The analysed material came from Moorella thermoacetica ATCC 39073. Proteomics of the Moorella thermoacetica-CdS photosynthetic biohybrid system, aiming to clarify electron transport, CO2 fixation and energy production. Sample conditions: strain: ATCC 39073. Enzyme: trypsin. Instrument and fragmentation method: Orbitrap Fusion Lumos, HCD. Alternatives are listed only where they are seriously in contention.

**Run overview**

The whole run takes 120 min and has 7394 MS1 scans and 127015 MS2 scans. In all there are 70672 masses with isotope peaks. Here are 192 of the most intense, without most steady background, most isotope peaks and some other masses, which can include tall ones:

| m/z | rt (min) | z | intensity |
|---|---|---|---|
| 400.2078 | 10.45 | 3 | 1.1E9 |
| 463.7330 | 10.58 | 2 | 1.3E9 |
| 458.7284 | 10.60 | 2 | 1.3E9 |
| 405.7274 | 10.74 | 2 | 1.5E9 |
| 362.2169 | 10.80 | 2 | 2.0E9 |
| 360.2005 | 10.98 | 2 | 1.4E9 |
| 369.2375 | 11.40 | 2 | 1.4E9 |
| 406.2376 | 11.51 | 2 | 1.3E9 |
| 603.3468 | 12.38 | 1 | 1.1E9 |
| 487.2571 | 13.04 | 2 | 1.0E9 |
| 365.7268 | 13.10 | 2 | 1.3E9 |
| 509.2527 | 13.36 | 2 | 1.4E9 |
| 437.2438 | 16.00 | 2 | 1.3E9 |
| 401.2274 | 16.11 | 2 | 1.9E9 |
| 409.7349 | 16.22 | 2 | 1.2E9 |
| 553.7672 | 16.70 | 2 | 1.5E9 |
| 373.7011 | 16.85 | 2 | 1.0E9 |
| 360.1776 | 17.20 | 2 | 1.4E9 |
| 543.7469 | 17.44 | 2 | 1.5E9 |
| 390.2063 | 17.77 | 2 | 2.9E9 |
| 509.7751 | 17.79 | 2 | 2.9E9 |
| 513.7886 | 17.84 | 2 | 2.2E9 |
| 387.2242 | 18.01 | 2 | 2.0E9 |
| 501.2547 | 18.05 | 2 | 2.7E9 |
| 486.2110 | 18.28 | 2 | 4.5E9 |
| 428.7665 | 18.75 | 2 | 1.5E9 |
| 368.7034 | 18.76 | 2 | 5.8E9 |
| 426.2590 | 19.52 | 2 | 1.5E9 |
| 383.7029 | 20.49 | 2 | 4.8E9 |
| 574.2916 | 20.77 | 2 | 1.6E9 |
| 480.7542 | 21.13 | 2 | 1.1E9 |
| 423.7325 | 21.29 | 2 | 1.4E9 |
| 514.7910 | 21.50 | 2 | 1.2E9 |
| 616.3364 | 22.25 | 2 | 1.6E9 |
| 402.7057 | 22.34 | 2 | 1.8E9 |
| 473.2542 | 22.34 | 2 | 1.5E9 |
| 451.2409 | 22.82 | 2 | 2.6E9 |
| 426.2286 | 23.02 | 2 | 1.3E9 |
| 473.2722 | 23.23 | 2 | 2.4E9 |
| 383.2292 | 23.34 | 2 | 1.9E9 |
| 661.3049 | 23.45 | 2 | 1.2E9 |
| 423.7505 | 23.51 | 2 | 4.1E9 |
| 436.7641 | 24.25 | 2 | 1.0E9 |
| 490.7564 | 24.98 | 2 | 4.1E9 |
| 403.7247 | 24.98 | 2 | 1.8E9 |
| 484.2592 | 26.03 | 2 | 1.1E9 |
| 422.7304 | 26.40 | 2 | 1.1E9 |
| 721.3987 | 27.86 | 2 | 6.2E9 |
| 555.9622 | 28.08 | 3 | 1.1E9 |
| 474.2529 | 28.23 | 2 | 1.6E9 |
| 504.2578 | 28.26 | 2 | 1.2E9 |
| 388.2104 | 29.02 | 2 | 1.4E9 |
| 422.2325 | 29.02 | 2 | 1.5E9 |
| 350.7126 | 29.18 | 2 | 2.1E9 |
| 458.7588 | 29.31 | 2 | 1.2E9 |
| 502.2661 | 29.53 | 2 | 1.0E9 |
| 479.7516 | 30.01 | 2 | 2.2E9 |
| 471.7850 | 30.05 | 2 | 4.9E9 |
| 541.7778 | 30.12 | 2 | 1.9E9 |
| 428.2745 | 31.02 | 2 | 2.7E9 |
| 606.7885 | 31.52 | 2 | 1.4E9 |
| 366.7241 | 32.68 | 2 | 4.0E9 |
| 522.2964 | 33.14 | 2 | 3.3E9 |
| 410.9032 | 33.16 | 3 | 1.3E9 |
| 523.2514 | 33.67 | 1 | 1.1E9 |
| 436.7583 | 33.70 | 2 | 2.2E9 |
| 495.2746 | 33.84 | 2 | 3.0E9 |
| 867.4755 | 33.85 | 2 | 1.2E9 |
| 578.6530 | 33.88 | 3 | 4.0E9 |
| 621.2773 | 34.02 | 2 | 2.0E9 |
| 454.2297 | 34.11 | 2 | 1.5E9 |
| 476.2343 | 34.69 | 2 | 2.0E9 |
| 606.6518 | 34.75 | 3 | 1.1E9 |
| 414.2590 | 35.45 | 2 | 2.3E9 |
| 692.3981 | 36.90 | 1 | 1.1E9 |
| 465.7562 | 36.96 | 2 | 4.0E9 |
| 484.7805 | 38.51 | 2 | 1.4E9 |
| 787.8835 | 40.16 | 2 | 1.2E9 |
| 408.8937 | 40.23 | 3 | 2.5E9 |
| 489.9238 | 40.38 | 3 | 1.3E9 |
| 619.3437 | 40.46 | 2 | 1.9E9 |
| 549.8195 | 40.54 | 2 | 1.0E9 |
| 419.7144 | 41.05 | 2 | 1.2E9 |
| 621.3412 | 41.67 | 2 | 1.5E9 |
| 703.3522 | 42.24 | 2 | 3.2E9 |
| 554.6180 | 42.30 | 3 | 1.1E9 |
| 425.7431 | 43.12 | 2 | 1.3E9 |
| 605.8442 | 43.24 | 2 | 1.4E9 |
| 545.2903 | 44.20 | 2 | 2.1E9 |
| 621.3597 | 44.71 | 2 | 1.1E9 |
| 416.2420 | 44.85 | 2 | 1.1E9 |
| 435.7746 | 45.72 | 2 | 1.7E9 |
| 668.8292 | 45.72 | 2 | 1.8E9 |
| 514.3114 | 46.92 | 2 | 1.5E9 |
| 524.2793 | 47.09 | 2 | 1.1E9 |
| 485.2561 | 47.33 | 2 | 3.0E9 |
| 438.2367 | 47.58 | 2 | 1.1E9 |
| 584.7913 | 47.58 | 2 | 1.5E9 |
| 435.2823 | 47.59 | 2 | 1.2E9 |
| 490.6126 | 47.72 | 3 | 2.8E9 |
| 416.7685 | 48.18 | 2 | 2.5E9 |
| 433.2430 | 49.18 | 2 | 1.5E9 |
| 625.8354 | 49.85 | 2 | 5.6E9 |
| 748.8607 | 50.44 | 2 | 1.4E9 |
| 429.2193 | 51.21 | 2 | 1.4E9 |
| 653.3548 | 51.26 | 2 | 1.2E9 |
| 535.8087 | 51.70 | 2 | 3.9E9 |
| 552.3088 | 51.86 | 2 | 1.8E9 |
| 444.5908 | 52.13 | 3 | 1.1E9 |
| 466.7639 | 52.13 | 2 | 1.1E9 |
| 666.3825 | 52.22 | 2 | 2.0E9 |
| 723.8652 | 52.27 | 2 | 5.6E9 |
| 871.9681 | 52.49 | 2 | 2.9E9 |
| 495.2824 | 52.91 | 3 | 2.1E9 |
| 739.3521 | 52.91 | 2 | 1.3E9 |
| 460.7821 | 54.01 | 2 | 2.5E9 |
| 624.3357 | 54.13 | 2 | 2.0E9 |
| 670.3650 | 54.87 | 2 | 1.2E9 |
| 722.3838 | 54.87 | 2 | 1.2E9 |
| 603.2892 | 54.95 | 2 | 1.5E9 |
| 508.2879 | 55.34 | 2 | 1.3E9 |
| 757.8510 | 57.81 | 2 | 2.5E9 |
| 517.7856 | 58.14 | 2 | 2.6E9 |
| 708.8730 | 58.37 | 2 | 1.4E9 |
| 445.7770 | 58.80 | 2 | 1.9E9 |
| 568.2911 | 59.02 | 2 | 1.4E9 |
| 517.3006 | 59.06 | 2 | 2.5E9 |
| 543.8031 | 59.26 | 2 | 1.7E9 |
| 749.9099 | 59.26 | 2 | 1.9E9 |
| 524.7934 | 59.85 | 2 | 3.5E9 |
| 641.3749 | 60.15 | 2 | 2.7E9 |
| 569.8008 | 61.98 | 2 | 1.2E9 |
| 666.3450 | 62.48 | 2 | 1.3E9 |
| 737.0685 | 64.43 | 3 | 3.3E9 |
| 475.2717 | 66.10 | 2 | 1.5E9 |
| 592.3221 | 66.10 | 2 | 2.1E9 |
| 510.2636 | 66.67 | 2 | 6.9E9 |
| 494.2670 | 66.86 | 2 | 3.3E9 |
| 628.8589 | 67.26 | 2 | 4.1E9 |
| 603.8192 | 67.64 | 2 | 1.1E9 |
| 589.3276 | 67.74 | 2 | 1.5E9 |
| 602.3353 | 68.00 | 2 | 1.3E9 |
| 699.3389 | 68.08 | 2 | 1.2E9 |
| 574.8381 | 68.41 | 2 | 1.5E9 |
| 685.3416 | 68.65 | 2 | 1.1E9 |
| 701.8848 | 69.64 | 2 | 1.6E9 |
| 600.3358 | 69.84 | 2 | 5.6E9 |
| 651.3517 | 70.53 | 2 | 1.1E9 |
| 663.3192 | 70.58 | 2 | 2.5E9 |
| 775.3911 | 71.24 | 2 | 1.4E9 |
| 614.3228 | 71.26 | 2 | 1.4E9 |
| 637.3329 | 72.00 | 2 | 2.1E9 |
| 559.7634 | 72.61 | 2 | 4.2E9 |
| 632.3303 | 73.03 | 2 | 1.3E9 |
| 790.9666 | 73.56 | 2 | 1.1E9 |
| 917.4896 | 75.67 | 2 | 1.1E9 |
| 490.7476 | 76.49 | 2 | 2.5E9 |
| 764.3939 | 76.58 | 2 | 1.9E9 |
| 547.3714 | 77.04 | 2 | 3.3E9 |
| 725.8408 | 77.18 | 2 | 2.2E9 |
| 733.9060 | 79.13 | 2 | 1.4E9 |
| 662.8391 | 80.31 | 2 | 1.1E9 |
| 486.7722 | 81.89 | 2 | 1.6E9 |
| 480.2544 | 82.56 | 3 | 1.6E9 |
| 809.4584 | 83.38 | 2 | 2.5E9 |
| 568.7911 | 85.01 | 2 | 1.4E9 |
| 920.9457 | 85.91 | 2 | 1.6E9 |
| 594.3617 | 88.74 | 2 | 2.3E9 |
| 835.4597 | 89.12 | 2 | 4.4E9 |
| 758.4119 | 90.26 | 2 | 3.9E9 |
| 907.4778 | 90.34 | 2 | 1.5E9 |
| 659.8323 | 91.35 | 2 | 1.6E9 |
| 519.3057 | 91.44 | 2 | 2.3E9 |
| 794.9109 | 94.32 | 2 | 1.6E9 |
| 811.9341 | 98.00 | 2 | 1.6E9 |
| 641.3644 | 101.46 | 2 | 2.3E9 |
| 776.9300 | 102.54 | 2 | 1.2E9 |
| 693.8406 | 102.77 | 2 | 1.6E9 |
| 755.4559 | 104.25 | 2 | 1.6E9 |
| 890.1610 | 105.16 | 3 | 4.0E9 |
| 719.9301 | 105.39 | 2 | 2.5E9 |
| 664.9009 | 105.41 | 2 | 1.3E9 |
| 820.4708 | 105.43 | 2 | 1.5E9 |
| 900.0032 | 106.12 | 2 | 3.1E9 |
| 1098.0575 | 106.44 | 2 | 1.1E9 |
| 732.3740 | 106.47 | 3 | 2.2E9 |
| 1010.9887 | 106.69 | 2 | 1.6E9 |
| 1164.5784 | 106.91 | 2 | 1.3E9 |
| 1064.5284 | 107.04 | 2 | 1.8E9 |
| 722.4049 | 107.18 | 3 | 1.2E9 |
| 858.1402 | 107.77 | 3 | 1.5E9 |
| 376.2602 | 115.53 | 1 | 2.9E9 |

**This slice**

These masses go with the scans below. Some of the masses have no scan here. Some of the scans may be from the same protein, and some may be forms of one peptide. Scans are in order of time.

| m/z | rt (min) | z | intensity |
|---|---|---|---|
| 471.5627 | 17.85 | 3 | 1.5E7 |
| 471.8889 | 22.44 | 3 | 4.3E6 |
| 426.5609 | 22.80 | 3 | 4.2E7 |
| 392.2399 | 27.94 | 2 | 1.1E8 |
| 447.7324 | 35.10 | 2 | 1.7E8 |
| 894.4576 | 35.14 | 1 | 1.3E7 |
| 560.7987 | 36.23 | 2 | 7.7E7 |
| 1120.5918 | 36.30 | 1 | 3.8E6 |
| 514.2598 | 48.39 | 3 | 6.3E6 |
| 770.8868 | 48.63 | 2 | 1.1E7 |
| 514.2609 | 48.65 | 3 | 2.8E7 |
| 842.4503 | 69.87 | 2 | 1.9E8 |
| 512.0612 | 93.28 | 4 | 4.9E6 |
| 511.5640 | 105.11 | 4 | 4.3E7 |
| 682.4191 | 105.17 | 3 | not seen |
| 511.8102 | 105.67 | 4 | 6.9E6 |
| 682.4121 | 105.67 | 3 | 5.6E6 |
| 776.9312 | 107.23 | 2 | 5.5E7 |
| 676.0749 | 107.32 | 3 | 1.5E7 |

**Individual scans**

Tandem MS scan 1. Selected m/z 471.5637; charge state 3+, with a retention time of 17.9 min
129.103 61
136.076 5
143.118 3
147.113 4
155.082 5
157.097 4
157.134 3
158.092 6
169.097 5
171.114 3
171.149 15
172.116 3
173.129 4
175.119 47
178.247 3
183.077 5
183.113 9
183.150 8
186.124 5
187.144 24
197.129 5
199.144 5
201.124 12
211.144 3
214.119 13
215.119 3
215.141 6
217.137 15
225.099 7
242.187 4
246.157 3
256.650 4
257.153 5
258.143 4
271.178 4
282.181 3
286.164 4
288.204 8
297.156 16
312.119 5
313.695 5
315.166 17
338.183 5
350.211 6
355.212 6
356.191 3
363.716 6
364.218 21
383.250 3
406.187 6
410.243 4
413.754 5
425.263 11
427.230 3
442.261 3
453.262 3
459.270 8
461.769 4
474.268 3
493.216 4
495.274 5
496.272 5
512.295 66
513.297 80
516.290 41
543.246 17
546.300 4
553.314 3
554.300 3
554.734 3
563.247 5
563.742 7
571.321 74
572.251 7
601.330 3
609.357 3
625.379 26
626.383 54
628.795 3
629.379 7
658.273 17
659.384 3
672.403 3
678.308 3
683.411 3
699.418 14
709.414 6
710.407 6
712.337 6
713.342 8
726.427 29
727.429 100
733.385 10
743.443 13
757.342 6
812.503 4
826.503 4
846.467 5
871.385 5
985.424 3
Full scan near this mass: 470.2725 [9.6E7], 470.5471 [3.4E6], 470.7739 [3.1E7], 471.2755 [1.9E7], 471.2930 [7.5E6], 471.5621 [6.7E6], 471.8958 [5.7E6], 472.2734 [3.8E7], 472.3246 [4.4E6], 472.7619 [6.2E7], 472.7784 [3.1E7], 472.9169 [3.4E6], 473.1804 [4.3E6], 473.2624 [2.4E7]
Proposed peptides:
  GVLGTNNVDHC(cam)AR (99%)
What each peak is: 129.103 is a2, 157.097 is b2, 158.092 is y1-17, 175.119 is y1, 242.187 is a3, 246.157 is y2, 406.187 is y3, 410.243 is b5-18, 493.216 is y8^2, 543.246 is y4, 563.247 is y10-18^2, 563.742 is y10-17^2, 572.251 is y10^2, 628.795 is y11^2, 658.273 is y5, 757.342 is y6, 871.385 is y7, 985.424 is y8

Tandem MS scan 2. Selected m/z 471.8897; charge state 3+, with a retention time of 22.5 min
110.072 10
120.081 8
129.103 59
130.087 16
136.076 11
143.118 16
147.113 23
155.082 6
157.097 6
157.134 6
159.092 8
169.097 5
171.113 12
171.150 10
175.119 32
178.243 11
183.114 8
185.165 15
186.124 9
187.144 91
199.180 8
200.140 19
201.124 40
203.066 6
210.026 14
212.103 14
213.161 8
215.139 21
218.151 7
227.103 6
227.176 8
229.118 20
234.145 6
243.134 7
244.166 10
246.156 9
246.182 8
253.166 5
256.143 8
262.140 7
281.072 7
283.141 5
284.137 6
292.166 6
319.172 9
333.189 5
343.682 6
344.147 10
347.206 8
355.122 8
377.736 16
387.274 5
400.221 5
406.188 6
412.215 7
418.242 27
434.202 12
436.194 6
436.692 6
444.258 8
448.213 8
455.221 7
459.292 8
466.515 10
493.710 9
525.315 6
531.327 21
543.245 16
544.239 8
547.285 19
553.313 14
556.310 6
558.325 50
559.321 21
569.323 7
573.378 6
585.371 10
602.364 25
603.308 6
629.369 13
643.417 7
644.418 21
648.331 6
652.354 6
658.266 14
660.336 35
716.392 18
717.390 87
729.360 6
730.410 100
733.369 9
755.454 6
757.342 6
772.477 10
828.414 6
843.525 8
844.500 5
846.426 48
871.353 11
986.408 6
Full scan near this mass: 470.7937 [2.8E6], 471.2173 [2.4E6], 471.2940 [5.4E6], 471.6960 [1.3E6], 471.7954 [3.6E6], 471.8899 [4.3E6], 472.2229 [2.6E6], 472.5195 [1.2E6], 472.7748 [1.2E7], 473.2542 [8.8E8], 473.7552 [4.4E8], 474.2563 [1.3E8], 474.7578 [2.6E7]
Against scan 1, this peptide measures about 0.98 Da heavier. The peaks in common include that scan's b2, y1, y2, y3, y4, y5 and y6. Moved by the same mass, divided by the ion's charge: that scan's y8 to 986.408, y8^2 to 493.710.
Proposed peptides:
  GVLGTN(deam)NVDHC(cam)AR (65%)
  GVLGTNN(deam)VDHC(cam)AR (25%)
Too few site-determining ions to place the modification firmly.
What each peak is for the leading candidate: 110.072 is imm H, 129.103 is a2, 157.097 is b2, 175.119 is y1, 246.156 is y2, 406.188 is y3, 436.194 is y7^2, 436.692 is y7^2+i, 493.710 is y8^2, 543.245 is y4, 544.239 is y9^2, 658.266 is y5, 757.342 is y6, 986.408 is y8

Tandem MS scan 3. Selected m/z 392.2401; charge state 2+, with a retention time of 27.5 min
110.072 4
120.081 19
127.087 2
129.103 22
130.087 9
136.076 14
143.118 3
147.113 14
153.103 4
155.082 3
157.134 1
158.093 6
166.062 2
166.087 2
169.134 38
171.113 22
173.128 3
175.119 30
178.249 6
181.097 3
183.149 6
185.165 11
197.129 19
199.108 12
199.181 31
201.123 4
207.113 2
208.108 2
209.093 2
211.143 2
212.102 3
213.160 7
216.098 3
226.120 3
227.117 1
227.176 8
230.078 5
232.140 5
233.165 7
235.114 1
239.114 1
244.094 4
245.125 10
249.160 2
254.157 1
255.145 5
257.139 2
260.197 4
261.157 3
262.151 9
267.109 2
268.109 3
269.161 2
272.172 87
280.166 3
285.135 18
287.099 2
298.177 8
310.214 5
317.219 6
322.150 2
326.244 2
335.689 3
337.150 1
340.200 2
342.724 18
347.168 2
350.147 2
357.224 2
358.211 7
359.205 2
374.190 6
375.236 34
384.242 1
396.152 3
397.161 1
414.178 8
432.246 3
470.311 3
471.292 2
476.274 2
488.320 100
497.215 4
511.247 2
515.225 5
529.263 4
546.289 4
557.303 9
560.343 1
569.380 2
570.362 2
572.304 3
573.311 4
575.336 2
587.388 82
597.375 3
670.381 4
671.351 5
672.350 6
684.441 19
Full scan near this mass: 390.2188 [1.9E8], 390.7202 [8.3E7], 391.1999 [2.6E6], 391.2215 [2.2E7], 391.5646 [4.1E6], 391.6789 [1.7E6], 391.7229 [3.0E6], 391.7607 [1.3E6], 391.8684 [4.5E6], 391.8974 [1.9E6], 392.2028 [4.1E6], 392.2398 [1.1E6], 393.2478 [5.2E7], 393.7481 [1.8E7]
Proposed peptides:
  LIVADPR (85%)
What each peak is: 158.093 is y1-17, 175.119 is y1, 199.181 is a2, 227.176 is b2, 255.145 is y2-17, 272.172 is y2, 326.244 is b3, 557.303 is y5
Looks chimeric with: FHETLNDGLK [z=3] - 147.113 is y1, 260.197 is y2, 285.135 is b2, 317.219 is y3, 414.178 is b3, 432.246 is y4, 515.225 is b4, 546.289 is y5

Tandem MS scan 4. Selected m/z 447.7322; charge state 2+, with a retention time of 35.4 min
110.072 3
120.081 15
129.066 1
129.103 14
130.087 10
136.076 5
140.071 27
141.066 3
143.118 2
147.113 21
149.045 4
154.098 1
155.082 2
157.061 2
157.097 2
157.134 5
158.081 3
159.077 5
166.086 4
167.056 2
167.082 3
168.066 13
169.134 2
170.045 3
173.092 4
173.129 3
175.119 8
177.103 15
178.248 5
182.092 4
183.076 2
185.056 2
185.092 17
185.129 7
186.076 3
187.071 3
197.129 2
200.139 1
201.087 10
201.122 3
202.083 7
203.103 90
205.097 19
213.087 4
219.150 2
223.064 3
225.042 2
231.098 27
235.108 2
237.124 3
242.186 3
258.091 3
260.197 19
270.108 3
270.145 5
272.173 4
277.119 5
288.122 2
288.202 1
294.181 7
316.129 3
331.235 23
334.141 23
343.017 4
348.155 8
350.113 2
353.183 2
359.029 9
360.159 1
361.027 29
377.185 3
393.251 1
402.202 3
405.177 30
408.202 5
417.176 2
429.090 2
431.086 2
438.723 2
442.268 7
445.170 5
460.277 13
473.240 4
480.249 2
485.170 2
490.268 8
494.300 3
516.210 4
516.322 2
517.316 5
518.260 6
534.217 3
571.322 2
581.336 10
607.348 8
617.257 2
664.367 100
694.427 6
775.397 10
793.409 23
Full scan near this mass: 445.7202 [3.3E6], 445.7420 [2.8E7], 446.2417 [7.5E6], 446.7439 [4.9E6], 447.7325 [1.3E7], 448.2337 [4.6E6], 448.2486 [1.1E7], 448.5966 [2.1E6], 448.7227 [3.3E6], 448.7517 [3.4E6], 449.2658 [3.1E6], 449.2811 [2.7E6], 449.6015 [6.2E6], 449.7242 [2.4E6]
Proposed peptides:
  TEGFEALK (99%)
What each peak is: 120.081 is imm F, 129.103 is y1-18, 130.087 is y1-17, 147.113 is y1, 157.134 is int(AL-28), 159.077 is int(EG-28), 173.092 is int(EA-28), 177.103 is int(GF-28), 183.076 is int(EA-18), 185.129 is int(AL), 187.071 is int(EG), 201.087 is int(EA), 203.103 is a2, 205.097 is int(GF), 213.087 is b2-18, 231.098 is b2, 242.186 is y2-18, 260.197 is y2, 270.108 is b3-18, 277.119 is int(FE), 288.122 is b3, 316.129 is int(EGF-18), 331.235 is y3, 334.141 is int(EGF), 348.155 is int(FEA), 405.177 is int(GFEA), 417.176 is b4-18, 438.723 is precursor-18^2, 442.268 is y4-18, 460.277 is y4, 607.348 is y5, 617.257 is b6-18, 664.367 is y6, 775.397 is y7-18, 793.409 is y7

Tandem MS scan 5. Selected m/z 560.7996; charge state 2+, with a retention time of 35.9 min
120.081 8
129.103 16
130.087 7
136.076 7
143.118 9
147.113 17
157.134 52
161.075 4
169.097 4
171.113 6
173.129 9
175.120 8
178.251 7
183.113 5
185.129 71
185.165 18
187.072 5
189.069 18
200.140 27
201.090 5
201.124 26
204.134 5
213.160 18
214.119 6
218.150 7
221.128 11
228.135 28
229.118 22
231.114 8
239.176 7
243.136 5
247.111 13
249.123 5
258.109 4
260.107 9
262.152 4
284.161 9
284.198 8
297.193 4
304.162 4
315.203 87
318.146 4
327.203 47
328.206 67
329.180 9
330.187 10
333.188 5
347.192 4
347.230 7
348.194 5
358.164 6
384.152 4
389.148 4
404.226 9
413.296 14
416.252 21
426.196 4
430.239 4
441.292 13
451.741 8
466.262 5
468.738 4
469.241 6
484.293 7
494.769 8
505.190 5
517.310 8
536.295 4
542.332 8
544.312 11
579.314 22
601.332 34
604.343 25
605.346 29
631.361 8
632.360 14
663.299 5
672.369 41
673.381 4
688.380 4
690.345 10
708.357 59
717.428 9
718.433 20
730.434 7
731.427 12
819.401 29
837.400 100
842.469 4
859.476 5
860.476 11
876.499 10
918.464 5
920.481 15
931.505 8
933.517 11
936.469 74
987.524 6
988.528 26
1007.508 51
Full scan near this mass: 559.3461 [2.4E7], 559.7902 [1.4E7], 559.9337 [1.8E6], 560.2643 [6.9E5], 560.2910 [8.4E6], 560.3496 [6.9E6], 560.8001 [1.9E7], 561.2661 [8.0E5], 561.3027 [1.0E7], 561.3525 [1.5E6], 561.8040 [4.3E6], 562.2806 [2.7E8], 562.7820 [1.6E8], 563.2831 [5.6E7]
Proposed peptides:
  LAVEEYTPAK (99%)
What each peak is: 129.103 is y1-18, 130.087 is y1-17, 136.076 is imm Y, 143.118 is int(AV-28), 147.113 is y1, 157.134 is a2, 169.097 is int(PA), 171.113 is int(AV), 185.129 is b2, 200.140 is y2-18, 201.124 is y2-17, 218.150 is y2, 229.118 is int(VE), 284.198 is b3, 297.193 is y3-18, 315.203 is y3, 358.164 is int(VEE), 416.252 is y4, 468.738 is y8^2, 579.314 is y5, 690.345 is y6-18, 708.357 is y6, 837.400 is y7, 918.464 is y8-18, 936.469 is y8, 1007.508 is y9

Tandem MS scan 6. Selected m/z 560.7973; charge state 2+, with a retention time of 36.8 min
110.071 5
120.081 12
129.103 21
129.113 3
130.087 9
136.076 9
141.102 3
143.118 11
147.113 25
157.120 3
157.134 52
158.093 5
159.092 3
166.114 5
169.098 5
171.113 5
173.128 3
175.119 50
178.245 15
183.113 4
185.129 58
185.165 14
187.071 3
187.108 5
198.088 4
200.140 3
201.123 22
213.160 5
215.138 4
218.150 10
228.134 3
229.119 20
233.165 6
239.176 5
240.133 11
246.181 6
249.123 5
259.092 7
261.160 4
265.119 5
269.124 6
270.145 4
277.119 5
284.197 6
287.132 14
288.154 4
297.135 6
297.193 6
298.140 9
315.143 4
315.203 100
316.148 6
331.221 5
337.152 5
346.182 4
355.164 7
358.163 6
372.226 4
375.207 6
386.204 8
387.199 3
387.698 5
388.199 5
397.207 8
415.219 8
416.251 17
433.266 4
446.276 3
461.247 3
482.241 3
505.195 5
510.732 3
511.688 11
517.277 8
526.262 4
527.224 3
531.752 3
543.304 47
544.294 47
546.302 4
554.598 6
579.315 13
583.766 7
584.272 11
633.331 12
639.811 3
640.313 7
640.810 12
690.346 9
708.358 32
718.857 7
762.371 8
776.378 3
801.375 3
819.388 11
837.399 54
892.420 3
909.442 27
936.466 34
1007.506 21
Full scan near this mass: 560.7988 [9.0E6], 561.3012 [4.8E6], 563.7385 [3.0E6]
The same precursor as scan 5. Recurring here: scan 5's y2, y3, y4, y5, y6, y7, y8 and y9.
Proposed peptides:
  LAVEEYTPAK (99%)
What each peak is: 129.103 is y1-18, 130.087 is y1-17, 136.076 is imm Y, 141.102 is int(PA-28), 143.118 is int(AV-28), 147.113 is y1, 157.134 is a2, 169.098 is int(PA), 171.113 is int(AV), 185.129 is b2, 200.140 is y2-18, 201.123 is y2-17, 218.150 is y2, 229.119 is int(VE), 259.092 is int(EE), 265.119 is int(YT), 270.145 is int(TPA), 284.197 is b3, 297.193 is y3-18, 315.203 is y3, 358.163 is int(VEE), 416.251 is y4, 579.315 is y5, 690.346 is y6-18, 708.358 is y6, 819.388 is y7-18, 837.399 is y7, 936.466 is y8, 1007.506 is y9

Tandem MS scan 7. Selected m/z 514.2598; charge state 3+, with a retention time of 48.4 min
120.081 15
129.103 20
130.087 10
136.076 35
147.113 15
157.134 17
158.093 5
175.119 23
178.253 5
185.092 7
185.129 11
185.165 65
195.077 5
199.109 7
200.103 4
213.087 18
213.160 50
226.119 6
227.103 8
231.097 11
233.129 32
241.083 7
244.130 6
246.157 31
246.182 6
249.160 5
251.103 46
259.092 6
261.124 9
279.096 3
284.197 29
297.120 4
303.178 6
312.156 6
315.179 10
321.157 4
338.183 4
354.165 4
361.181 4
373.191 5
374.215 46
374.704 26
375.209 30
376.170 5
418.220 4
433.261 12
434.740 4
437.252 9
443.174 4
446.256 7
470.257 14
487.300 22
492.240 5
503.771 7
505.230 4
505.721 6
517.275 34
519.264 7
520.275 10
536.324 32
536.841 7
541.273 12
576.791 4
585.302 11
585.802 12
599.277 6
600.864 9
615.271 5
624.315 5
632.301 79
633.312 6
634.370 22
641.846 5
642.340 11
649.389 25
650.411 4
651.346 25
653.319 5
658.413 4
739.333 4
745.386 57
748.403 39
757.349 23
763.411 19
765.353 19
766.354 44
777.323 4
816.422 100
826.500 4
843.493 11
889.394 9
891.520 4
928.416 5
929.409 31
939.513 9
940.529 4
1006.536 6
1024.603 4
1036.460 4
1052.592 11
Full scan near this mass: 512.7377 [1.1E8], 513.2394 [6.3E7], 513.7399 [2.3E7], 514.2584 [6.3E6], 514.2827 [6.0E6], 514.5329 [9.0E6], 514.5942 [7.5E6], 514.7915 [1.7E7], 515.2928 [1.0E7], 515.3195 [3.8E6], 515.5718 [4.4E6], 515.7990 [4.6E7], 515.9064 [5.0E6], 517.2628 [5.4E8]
Proposed peptides:
  EELYDKEFIAQR (99%)
What each peak is: 120.081 is imm F, 136.076 is imm Y, 158.093 is y1-17, 175.119 is y1, 231.097 is a2, 241.083 is b2-18, 259.092 is b2, 303.178 is y2, 354.165 is b3-18, 374.215 is y3, 437.252 is y7-18^2, 446.256 is y7^2, 487.300 is y4, 503.771 is y8^2, 520.275 is int(LYDK), 576.791 is y9-17^2, 585.302 is y9^2, 585.802 is y9^2+i, 634.370 is y5, 641.846 is y10^2, 763.411 is y6, 889.394 is b7-18, 1006.536 is y8, 1036.460 is b8-18
Looks chimeric with: VLALDGVDAR [z=2] - 213.160 is b2, 246.157 is y2, 284.197 is b3, 361.181 is y3, 517.275 is y5, 632.301 is y6, 745.386 is y7, 816.422 is y8

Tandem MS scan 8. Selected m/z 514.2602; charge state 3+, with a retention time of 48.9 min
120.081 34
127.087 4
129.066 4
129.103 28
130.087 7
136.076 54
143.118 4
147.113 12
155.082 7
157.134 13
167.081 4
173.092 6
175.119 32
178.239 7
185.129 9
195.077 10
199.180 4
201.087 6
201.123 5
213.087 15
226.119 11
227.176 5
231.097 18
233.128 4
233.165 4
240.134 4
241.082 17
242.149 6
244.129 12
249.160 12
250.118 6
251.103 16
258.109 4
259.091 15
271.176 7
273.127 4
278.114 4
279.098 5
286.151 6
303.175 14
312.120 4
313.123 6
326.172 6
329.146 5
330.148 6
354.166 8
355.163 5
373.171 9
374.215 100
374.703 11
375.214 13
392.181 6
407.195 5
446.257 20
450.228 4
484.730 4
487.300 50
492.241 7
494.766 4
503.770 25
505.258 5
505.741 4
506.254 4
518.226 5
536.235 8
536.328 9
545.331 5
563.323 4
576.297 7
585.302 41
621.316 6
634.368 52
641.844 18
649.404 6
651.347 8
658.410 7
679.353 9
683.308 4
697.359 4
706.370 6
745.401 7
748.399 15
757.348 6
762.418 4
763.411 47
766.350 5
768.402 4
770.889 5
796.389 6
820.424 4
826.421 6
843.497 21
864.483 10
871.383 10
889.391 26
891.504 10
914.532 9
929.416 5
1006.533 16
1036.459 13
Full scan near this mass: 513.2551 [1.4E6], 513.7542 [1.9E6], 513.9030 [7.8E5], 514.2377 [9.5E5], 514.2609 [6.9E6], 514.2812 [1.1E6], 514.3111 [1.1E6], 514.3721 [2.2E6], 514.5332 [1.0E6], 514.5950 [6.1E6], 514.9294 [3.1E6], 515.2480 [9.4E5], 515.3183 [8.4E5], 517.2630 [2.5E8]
The same precursor as scan 7 and at about the same time. Recurring here: that scan's y4, y5, y6, y7^2, y8, y8^2, y9^2 and y10^2.
Proposed peptides:
  EELYDKEFIAQR (99%)
What each peak is: 120.081 is imm F, 136.076 is imm Y, 175.119 is y1, 231.097 is a2, 241.082 is b2-18, 244.129 is int(DK), 251.103 is int(YD-28), 259.091 is b2, 279.098 is int(YD), 286.151 is y2-17, 303.175 is y2, 354.166 is b3-18, 355.163 is int(DKE-18), 373.171 is int(DKE), 374.215 is y3, 392.181 is int(LYD), 407.195 is int(YDK), 446.257 is y7^2, 487.300 is y4, 494.766 is y8-18^2, 503.770 is y8^2, 536.235 is int(YDKE), 576.297 is y9-18^2, 585.302 is y9^2, 634.368 is y5, 641.844 is y10^2, 697.359 is y11-18^2, 706.370 is y11^2, 745.401 is y6-18, 763.411 is y6, 770.889 is precursor^2, 889.391 is b7-18, 891.504 is y7, 1006.533 is y8, 1036.459 is b8-18
Looks chimeric with: LAGQIIDAVK [z=2] - 147.113 is y1, 185.129 is b2, 242.149 is b3, 545.331 is y5, 658.410 is y6, 843.497 is y8, 914.532 is y9

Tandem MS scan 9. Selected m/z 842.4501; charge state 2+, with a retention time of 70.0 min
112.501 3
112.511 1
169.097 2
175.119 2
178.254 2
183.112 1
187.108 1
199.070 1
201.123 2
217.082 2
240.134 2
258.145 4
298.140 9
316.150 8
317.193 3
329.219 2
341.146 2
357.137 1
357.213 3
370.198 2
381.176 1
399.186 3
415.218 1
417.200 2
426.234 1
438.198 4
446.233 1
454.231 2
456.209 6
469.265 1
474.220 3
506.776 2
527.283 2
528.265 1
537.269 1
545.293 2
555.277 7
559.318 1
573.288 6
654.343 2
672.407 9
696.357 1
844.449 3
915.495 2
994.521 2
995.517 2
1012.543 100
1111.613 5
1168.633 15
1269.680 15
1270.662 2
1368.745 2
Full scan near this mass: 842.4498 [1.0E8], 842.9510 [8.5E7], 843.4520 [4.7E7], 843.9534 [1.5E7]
Proposed peptides:
  VSEVTGVPAGDIIEAAR (99%)
What each peak is: 169.097 is b2-18, 175.119 is y1, 183.112 is int(VT-18), 187.108 is b2, 199.070 is int(SE-18), 201.123 is int(VT), 217.082 is int(SE), 240.134 is int(VTG-18), 258.145 is int(VTG), 298.140 is b3-18, 316.150 is b3, 317.193 is y3, 341.146 is int(PAGD), 357.213 is int(VTGV), 415.218 is b4, 417.200 is int(SEVT), 446.233 is y4, 454.231 is int(PAGDI), 506.776 is y10^2, 545.293 is a6, 555.277 is b6-18, 559.318 is y5, 573.288 is b6, 654.343 is b7-18, 672.407 is y6, 844.449 is y8, 915.495 is y9, 995.517 is y10-17, 1012.543 is y10, 1111.613 is y11, 1168.633 is y12, 1269.680 is y13, 1368.745 is y14

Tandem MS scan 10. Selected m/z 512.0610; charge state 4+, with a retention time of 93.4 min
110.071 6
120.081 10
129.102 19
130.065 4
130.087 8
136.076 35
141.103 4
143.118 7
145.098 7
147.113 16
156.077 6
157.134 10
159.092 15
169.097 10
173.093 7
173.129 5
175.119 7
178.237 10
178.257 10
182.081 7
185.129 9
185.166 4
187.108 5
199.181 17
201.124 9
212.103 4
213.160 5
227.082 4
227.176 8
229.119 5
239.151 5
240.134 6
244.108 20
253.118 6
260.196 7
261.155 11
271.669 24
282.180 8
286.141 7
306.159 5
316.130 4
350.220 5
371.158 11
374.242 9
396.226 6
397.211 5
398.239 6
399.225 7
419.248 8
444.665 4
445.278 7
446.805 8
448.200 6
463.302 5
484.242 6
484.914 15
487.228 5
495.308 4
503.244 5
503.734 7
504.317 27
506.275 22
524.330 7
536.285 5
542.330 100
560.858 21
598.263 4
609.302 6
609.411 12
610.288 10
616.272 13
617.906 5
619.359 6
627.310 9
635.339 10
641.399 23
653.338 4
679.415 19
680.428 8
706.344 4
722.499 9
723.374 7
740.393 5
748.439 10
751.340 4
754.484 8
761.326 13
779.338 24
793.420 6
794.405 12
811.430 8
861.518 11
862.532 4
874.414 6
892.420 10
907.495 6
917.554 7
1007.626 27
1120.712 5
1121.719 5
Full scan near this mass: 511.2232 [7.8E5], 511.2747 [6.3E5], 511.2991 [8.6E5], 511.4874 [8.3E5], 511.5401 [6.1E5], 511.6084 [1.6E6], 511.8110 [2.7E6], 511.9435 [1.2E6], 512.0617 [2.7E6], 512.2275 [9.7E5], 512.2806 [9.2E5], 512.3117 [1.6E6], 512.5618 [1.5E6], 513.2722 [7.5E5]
Proposed peptides:
  QKPGTDLALLN(deam)GLLHVIIK picked at isotope +1 (90%)
What each peak is: 110.071 is imm H, 120.081 is b2-18^2, 129.102 is y1-18, 130.087 is y1-17, 147.113 is y1, 169.097 is b3-17^2, 239.151 is b2-18, 240.134 is b2-17, 260.196 is y2, 286.141 is int(LN(deam)G), 350.220 is int(LHV), 371.158 is int(PGTD), 374.242 is y10^3, 397.211 is b8-18^2, 399.225 is int(LLN(deam)G), 446.805 is y8^2, 463.302 is int(LLHV), 484.242 is int(PGTDL), 504.317 is y9^2, 560.858 is y10^2, 609.302 is b6-18, 609.411 is y5, 610.288 is b6-17, 627.310 is b6, 722.499 is y6, 723.374 is b7-17, 740.393 is b7, 793.420 is b8-18, 794.405 is b8-17, 811.430 is b8, 907.495 is b9-17, 1007.626 is y9, 1120.712 is y10, 1121.719 is y10+i

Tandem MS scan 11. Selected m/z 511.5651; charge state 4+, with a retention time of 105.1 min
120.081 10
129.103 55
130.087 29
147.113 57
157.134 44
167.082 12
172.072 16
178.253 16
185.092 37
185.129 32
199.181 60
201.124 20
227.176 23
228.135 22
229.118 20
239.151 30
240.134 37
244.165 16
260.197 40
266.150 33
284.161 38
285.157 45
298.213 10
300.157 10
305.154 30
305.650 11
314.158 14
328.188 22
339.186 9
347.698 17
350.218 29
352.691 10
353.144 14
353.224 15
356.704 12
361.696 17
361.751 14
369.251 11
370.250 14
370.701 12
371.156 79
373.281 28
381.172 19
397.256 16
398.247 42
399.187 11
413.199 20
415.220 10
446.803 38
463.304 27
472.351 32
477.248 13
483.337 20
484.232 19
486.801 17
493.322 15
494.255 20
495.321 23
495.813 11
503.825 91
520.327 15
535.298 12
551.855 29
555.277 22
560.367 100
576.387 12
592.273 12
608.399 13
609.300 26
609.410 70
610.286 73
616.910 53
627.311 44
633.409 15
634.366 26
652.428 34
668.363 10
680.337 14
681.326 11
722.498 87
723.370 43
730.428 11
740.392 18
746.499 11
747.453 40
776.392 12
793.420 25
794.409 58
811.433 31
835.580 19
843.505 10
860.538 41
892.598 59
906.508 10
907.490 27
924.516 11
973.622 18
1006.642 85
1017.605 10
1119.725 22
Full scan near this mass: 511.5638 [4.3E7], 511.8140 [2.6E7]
Proposed peptides:
  QKPGTDLALLNGLLHVIIK (99%)
What each peak is: 129.103 is y1-18, 130.087 is y1-17, 147.113 is y1, 157.134 is int(LA-28), 172.072 is int(NG), 185.129 is int(LA), 199.181 is int(LL-28), 201.124 is int(DL-28), 227.176 is int(LL), 228.135 is int(LN), 229.118 is int(DL), 239.151 is b2-18, 240.134 is b2-17, 260.197 is y2, 285.157 is int(LNG), 298.213 is int(LAL), 300.157 is int(DLA), 305.154 is b6-18^2, 314.158 is b6^2, 350.218 is int(LHV), 361.696 is b7-18^2, 361.751 is y6^2, 370.701 is b7^2, 371.156 is int(PGTD), 373.281 is y3, 446.803 is y8^2, 463.304 is int(LLHV), 472.351 is y4, 503.825 is y9^2, 551.855 is y10-17^2, 555.277 is int(PGTDLA), 560.367 is y10^2, 608.399 is y11-17^2, 609.300 is b6-18, 609.410 is y5, 610.286 is b6-17, 616.910 is y11^2, 627.311 is b6, 652.428 is y12^2, 722.498 is y6, 723.370 is b7-17, 740.392 is b7, 793.420 is b8-18, 794.409 is b8-17, 811.433 is b8, 835.580 is y7, 892.598 is y8, 906.508 is b9-18, 907.490 is b9-17, 924.516 is b9, 1006.642 is y9, 1119.725 is y10

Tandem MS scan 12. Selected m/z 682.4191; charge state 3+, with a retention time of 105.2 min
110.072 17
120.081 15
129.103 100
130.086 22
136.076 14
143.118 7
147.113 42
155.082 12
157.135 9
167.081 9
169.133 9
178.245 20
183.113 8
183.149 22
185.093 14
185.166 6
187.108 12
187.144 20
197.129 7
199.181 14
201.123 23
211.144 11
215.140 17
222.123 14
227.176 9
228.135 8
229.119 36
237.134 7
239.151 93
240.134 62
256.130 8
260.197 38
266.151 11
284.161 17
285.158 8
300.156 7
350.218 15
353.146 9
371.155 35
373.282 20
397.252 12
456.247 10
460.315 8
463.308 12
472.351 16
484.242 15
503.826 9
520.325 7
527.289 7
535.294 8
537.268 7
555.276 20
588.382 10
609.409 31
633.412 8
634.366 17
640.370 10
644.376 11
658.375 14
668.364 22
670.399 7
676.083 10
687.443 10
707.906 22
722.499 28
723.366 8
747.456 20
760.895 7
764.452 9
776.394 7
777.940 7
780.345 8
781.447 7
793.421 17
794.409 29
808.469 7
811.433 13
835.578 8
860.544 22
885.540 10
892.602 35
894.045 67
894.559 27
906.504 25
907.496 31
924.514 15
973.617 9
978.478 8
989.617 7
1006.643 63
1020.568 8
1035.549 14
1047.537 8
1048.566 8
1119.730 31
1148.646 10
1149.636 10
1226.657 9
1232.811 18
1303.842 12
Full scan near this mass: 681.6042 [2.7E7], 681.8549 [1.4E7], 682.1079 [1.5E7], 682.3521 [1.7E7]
Proposed peptides:
  QKPGTDLALLNGLLHVIIK picked at isotope +2 (99%)
What each peak is: 110.072 is imm H, 120.081 is b2-18^2, 129.103 is y1-18, 130.086 is y1-17, 147.113 is y1, 155.082 is int(PG), 187.144 is y3^2, 199.181 is int(LL-28), 201.123 is int(DL-28), 227.176 is int(LL), 228.135 is int(LN), 229.119 is int(DL), 237.134 is int(HV), 239.151 is b2-18, 240.134 is b2-17, 256.130 is int(PGT), 260.197 is y2, 285.158 is int(LNG), 300.156 is int(DLA), 350.218 is int(LHV), 371.155 is int(PGTD), 373.282 is y3, 472.351 is y4, 484.242 is int(PGTDL), 503.826 is y9^2, 555.276 is int(PGTDLA), 609.409 is y5, 722.499 is y6, 723.366 is b7-17, 777.940 is b15-17^2, 793.421 is b8-18, 794.409 is b8-17, 811.433 is b8, 835.578 is y7, 892.602 is y8, 894.045 is y17^2, 906.504 is b9-18, 907.496 is b9-17, 924.514 is b9, 989.617 is y9-17, 1006.643 is y9, 1020.568 is b10-17, 1119.730 is y10, 1232.811 is y11, 1303.842 is y12

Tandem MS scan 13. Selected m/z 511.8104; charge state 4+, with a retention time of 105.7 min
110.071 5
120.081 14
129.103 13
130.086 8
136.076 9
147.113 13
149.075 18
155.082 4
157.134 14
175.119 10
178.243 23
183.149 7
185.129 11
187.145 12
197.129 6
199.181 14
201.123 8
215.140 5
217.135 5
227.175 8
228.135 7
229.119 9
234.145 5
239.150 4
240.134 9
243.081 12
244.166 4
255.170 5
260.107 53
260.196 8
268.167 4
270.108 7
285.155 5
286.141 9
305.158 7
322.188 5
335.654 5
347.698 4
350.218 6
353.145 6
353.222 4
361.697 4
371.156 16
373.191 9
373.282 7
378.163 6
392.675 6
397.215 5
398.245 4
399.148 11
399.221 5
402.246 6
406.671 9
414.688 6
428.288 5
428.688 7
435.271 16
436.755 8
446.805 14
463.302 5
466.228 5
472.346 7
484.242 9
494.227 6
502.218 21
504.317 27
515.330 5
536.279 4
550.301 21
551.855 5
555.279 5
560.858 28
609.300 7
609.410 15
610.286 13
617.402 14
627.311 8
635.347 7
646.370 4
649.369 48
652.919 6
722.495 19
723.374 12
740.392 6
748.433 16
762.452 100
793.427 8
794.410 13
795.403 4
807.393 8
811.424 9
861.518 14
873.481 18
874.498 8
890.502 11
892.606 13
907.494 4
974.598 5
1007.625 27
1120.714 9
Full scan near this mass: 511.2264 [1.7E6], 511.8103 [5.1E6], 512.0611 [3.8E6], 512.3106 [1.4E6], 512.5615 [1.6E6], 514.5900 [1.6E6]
Relative to scan 11, this peptide measures about 0.98 Da heavier. Recurring here: that scan's y1, y2, y3, y4, y5, y6, y8 and y8^2. Moved by the same mass, divided by the ion's charge: that scan's y9 to 1007.625, y9^2 to 504.317, y10 to 1120.714, y10^2 to 560.858, y11^2 to 617.402.
Proposed peptides:
  QKPGTDLALLN(deam)GLLHVIIK (99%)
What each peak is: 110.071 is imm H, 120.081 is b2-18^2, 129.103 is y1-18, 130.086 is y1-17, 147.113 is y1, 187.145 is y3^2, 239.150 is b2-18, 240.134 is b2-17, 260.196 is y2, 286.141 is int(LN(deam)G), 305.158 is b6-18^2, 350.218 is int(LHV), 361.697 is b7-18^2, 371.156 is int(PGTD), 373.282 is y3, 397.215 is b8-18^2, 446.805 is y8^2, 463.302 is int(LLHV), 472.346 is y4, 484.242 is int(PGTDL), 504.317 is y9^2, 555.279 is int(PGTDLA), 560.858 is y10^2, 609.300 is b6-18, 609.410 is y5, 610.286 is b6-17, 617.402 is y11^2, 627.311 is b6, 652.919 is y12^2, 722.495 is y6, 723.374 is b7-17, 740.392 is b7, 793.427 is b8-18, 794.410 is b8-17, 811.424 is b8, 892.606 is y8, 907.494 is b9-17, 1007.625 is y9, 1120.714 is y10

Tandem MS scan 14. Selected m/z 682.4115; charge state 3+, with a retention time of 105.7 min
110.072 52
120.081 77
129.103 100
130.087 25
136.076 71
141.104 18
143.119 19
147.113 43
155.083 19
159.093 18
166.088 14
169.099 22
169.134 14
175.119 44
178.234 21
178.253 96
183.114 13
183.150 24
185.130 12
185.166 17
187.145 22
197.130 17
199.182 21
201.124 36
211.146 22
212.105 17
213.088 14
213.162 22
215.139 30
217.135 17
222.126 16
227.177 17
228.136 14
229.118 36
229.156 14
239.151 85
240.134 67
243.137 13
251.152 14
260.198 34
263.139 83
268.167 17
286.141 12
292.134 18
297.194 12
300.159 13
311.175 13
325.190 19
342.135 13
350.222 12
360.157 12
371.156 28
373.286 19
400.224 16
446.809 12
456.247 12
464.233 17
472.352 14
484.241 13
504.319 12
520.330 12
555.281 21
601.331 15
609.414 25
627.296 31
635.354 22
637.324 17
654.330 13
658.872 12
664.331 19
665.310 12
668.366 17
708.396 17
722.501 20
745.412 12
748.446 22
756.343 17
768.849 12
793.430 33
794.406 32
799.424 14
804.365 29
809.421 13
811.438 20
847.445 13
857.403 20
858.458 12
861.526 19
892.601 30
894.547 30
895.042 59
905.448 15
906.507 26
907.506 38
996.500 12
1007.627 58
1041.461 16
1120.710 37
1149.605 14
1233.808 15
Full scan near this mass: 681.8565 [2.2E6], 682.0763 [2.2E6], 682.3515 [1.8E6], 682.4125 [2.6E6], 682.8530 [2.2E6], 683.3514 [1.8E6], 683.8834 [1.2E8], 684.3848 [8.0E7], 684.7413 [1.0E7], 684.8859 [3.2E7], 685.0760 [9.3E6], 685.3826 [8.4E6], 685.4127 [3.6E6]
Proposed peptides:
  QKPGTDLALLN(deam)GLLHVIIK picked at isotope +1 (85%)
What each peak is: 110.072 is imm H, 120.081 is b2-18^2, 129.103 is y1-18, 130.087 is y1-17, 147.113 is y1, 169.099 is b3-17^2, 187.145 is y3^2, 239.151 is b2-18, 240.134 is b2-17, 260.198 is y2, 286.141 is int(LN(deam)G), 300.159 is int(DLA), 350.222 is int(LHV), 371.156 is int(PGTD), 373.286 is y3, 446.809 is y8^2, 472.352 is y4, 484.241 is int(PGTDL), 504.319 is y9^2, 555.281 is int(PGTDLA), 609.414 is y5, 722.501 is y6, 793.430 is b8-18, 794.406 is b8-17, 811.438 is b8, 892.601 is y8, 894.547 is y17^2, 895.042 is y17^2+i, 906.507 is b9-18, 907.506 is b9-17, 1007.627 is y9, 1120.710 is y10, 1233.808 is y11

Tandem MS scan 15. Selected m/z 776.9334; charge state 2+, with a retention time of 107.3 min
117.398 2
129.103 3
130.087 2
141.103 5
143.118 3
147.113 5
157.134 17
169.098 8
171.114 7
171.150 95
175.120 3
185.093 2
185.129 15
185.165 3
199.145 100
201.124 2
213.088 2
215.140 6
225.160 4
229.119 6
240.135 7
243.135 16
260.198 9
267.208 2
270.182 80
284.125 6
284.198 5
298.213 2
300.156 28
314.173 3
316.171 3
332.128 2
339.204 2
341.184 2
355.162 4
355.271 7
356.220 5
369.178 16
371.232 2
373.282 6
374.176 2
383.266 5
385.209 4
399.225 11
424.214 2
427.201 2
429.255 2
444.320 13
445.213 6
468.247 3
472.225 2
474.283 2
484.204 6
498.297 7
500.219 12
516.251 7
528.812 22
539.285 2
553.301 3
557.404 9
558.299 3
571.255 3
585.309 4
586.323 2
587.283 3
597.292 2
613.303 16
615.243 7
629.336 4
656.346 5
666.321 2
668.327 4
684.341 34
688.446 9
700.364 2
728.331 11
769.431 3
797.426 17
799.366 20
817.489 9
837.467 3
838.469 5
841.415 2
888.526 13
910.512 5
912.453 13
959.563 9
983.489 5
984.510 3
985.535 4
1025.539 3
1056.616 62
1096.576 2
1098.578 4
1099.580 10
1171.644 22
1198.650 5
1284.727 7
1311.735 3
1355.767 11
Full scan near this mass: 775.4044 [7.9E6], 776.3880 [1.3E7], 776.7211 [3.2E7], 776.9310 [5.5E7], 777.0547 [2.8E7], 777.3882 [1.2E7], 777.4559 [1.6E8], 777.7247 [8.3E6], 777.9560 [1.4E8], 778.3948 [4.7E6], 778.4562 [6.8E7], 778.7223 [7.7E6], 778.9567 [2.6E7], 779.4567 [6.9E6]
Proposed peptides:
  IELVNFSYLWLR (90%)
What each peak is: 175.120 is y1, 215.140 is a2, 243.135 is b2, 356.220 is b3, 474.283 is y3, 837.467 is y6, 1098.578 is y8
Looks chimeric with: VVALDPAAEMLAILK [z=2] - 147.113 is y1, 199.145 is b2, 260.198 is y2, 270.182 is b3, 373.282 is y3, 383.266 is b4, 444.320 is y4, 498.297 is b5, 557.404 is y5, 688.446 is y6, 817.489 is y7, 888.526 is y8, 959.563 is y9, 1056.616 is y10, 1171.644 is y11, 1284.727 is y12, 1355.767 is y13

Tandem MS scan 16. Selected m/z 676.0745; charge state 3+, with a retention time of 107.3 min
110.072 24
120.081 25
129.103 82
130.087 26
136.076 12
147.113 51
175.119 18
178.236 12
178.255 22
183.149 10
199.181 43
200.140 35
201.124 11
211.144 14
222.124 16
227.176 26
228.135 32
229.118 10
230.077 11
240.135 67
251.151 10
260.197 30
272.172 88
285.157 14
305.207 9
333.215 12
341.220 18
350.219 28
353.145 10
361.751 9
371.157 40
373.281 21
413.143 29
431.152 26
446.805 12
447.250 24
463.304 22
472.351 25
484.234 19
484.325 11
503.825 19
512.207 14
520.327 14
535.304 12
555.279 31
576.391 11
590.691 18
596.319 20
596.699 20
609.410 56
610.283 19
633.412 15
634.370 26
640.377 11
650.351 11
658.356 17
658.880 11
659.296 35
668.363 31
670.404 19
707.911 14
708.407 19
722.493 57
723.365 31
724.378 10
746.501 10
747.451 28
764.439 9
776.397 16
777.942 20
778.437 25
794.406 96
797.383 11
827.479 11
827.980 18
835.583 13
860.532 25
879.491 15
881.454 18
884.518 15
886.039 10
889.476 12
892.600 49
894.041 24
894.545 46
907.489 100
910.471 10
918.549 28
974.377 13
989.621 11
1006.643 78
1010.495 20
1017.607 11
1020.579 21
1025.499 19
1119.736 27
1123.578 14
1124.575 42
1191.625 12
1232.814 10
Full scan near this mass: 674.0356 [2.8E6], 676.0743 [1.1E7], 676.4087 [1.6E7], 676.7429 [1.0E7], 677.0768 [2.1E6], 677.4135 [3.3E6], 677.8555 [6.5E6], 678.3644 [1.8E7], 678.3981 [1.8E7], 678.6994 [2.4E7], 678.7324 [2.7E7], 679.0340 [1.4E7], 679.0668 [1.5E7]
Against scan 11, this peptide measures about 17.03 Da lighter. Recurring here: scan 11's y6, y6^2, y7, y8, y8^2, y9, y9^2 and y10. Moved by the same mass: that scan's b6 to 610.283, b7 to 723.365, b8 to 794.406, b9 to 907.489.
Proposed peptides:
  (pyro)-QKPGTDLALLNGLLHVIIK (99%)
What each peak is: 110.072 is imm H, 129.103 is y1-18, 130.087 is y1-17, 147.113 is y1, 199.181 is int(LL-28), 201.124 is int(DL-28), 222.124 is b2-18, 227.176 is int(LL), 229.118 is int(DL), 240.135 is b2, 251.151 is int(LH), 260.197 is y2, 285.157 is int(LNG), 305.207 is y5^2, 350.219 is int(LHV), 361.751 is y6^2, 371.157 is int(PGTD), 373.281 is y3, 446.805 is y8^2, 463.304 is int(LLHV), 472.351 is y4, 503.825 is y9^2, 555.279 is int(PGTDLA), 596.319 is b12^2, 609.410 is y5, 610.283 is b6, 670.404 is precursor-17^3, 722.493 is y6, 723.365 is b7, 776.397 is b8-18, 777.942 is b15^2, 778.437 is b15^2+i, 794.406 is b8, 827.479 is b16^2, 827.980 is b16^2+i, 835.583 is y7, 879.491 is a9, 889.476 is b9-18, 892.600 is y8, 894.041 is y17^2, 894.545 is y17^2+i, 907.489 is b9, 989.621 is y9-17, 1006.643 is y9, 1020.579 is b10, 1119.736 is y10, 1232.814 is y11
Looks chimeric with: NLLESLFFDPR [z=2] - 175.119 is y1, 228.135 is b2, 272.172 is y2, 341.220 is b3, 881.454 is y7, 1010.495 is y8, 1123.578 is y9

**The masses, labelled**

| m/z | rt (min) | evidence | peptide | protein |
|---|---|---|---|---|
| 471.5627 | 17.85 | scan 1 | GVLGTNNVDHC(cam)AR | fdhA |
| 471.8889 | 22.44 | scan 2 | GVLGTN(deam)NVDHC(cam)AR (site uncertain) | fdhA |
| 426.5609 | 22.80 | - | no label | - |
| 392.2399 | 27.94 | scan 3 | LIVADPR | fdhA |
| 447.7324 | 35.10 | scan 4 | TEGFEALK | fdhA |
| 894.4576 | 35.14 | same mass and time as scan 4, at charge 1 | TEGFEALK | fdhA |
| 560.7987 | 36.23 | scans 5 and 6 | LAVEEYTPAK | fdhA |
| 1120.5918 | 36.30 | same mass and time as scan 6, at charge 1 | LAVEEYTPAK | fdhA |
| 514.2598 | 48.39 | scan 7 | EELYDKEFIAQR | fdhA |
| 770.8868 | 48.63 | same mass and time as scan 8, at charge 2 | EELYDKEFIAQR | fdhA |
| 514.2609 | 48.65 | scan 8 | EELYDKEFIAQR | fdhA |
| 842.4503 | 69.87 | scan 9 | VSEVTGVPAGDIIEAAR | fdhA |
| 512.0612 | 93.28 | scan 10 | QKPGTDLALLN(deam)GLLHVIIK picked at isotope +1 | fdhA |
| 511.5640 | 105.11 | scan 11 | QKPGTDLALLNGLLHVIIK | fdhA |
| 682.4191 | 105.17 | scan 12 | QKPGTDLALLNGLLHVIIK picked at isotope +2 | fdhA |
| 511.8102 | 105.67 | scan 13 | QKPGTDLALLN(deam)GLLHVIIK | fdhA |
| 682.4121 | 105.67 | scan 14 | QKPGTDLALLN(deam)GLLHVIIK picked at isotope +1 | fdhA |
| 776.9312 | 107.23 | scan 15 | IELVNFSYLWLR | fdhA |
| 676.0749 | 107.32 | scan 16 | (pyro)-QKPGTDLALLNGLLHVIIK | fdhA |

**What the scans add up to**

- Scans 1, 2, 3, 4, 5, 6, 7, 8, 9, 10, 11, 12, 13, 14, 15 and 16: 8 peptides of NADP(+)-dependent formate dehydrogenase subunit alpha (fdhA, P77908). These scans cover residues 344-356, 416-422 and 424-501 of its 893 residues.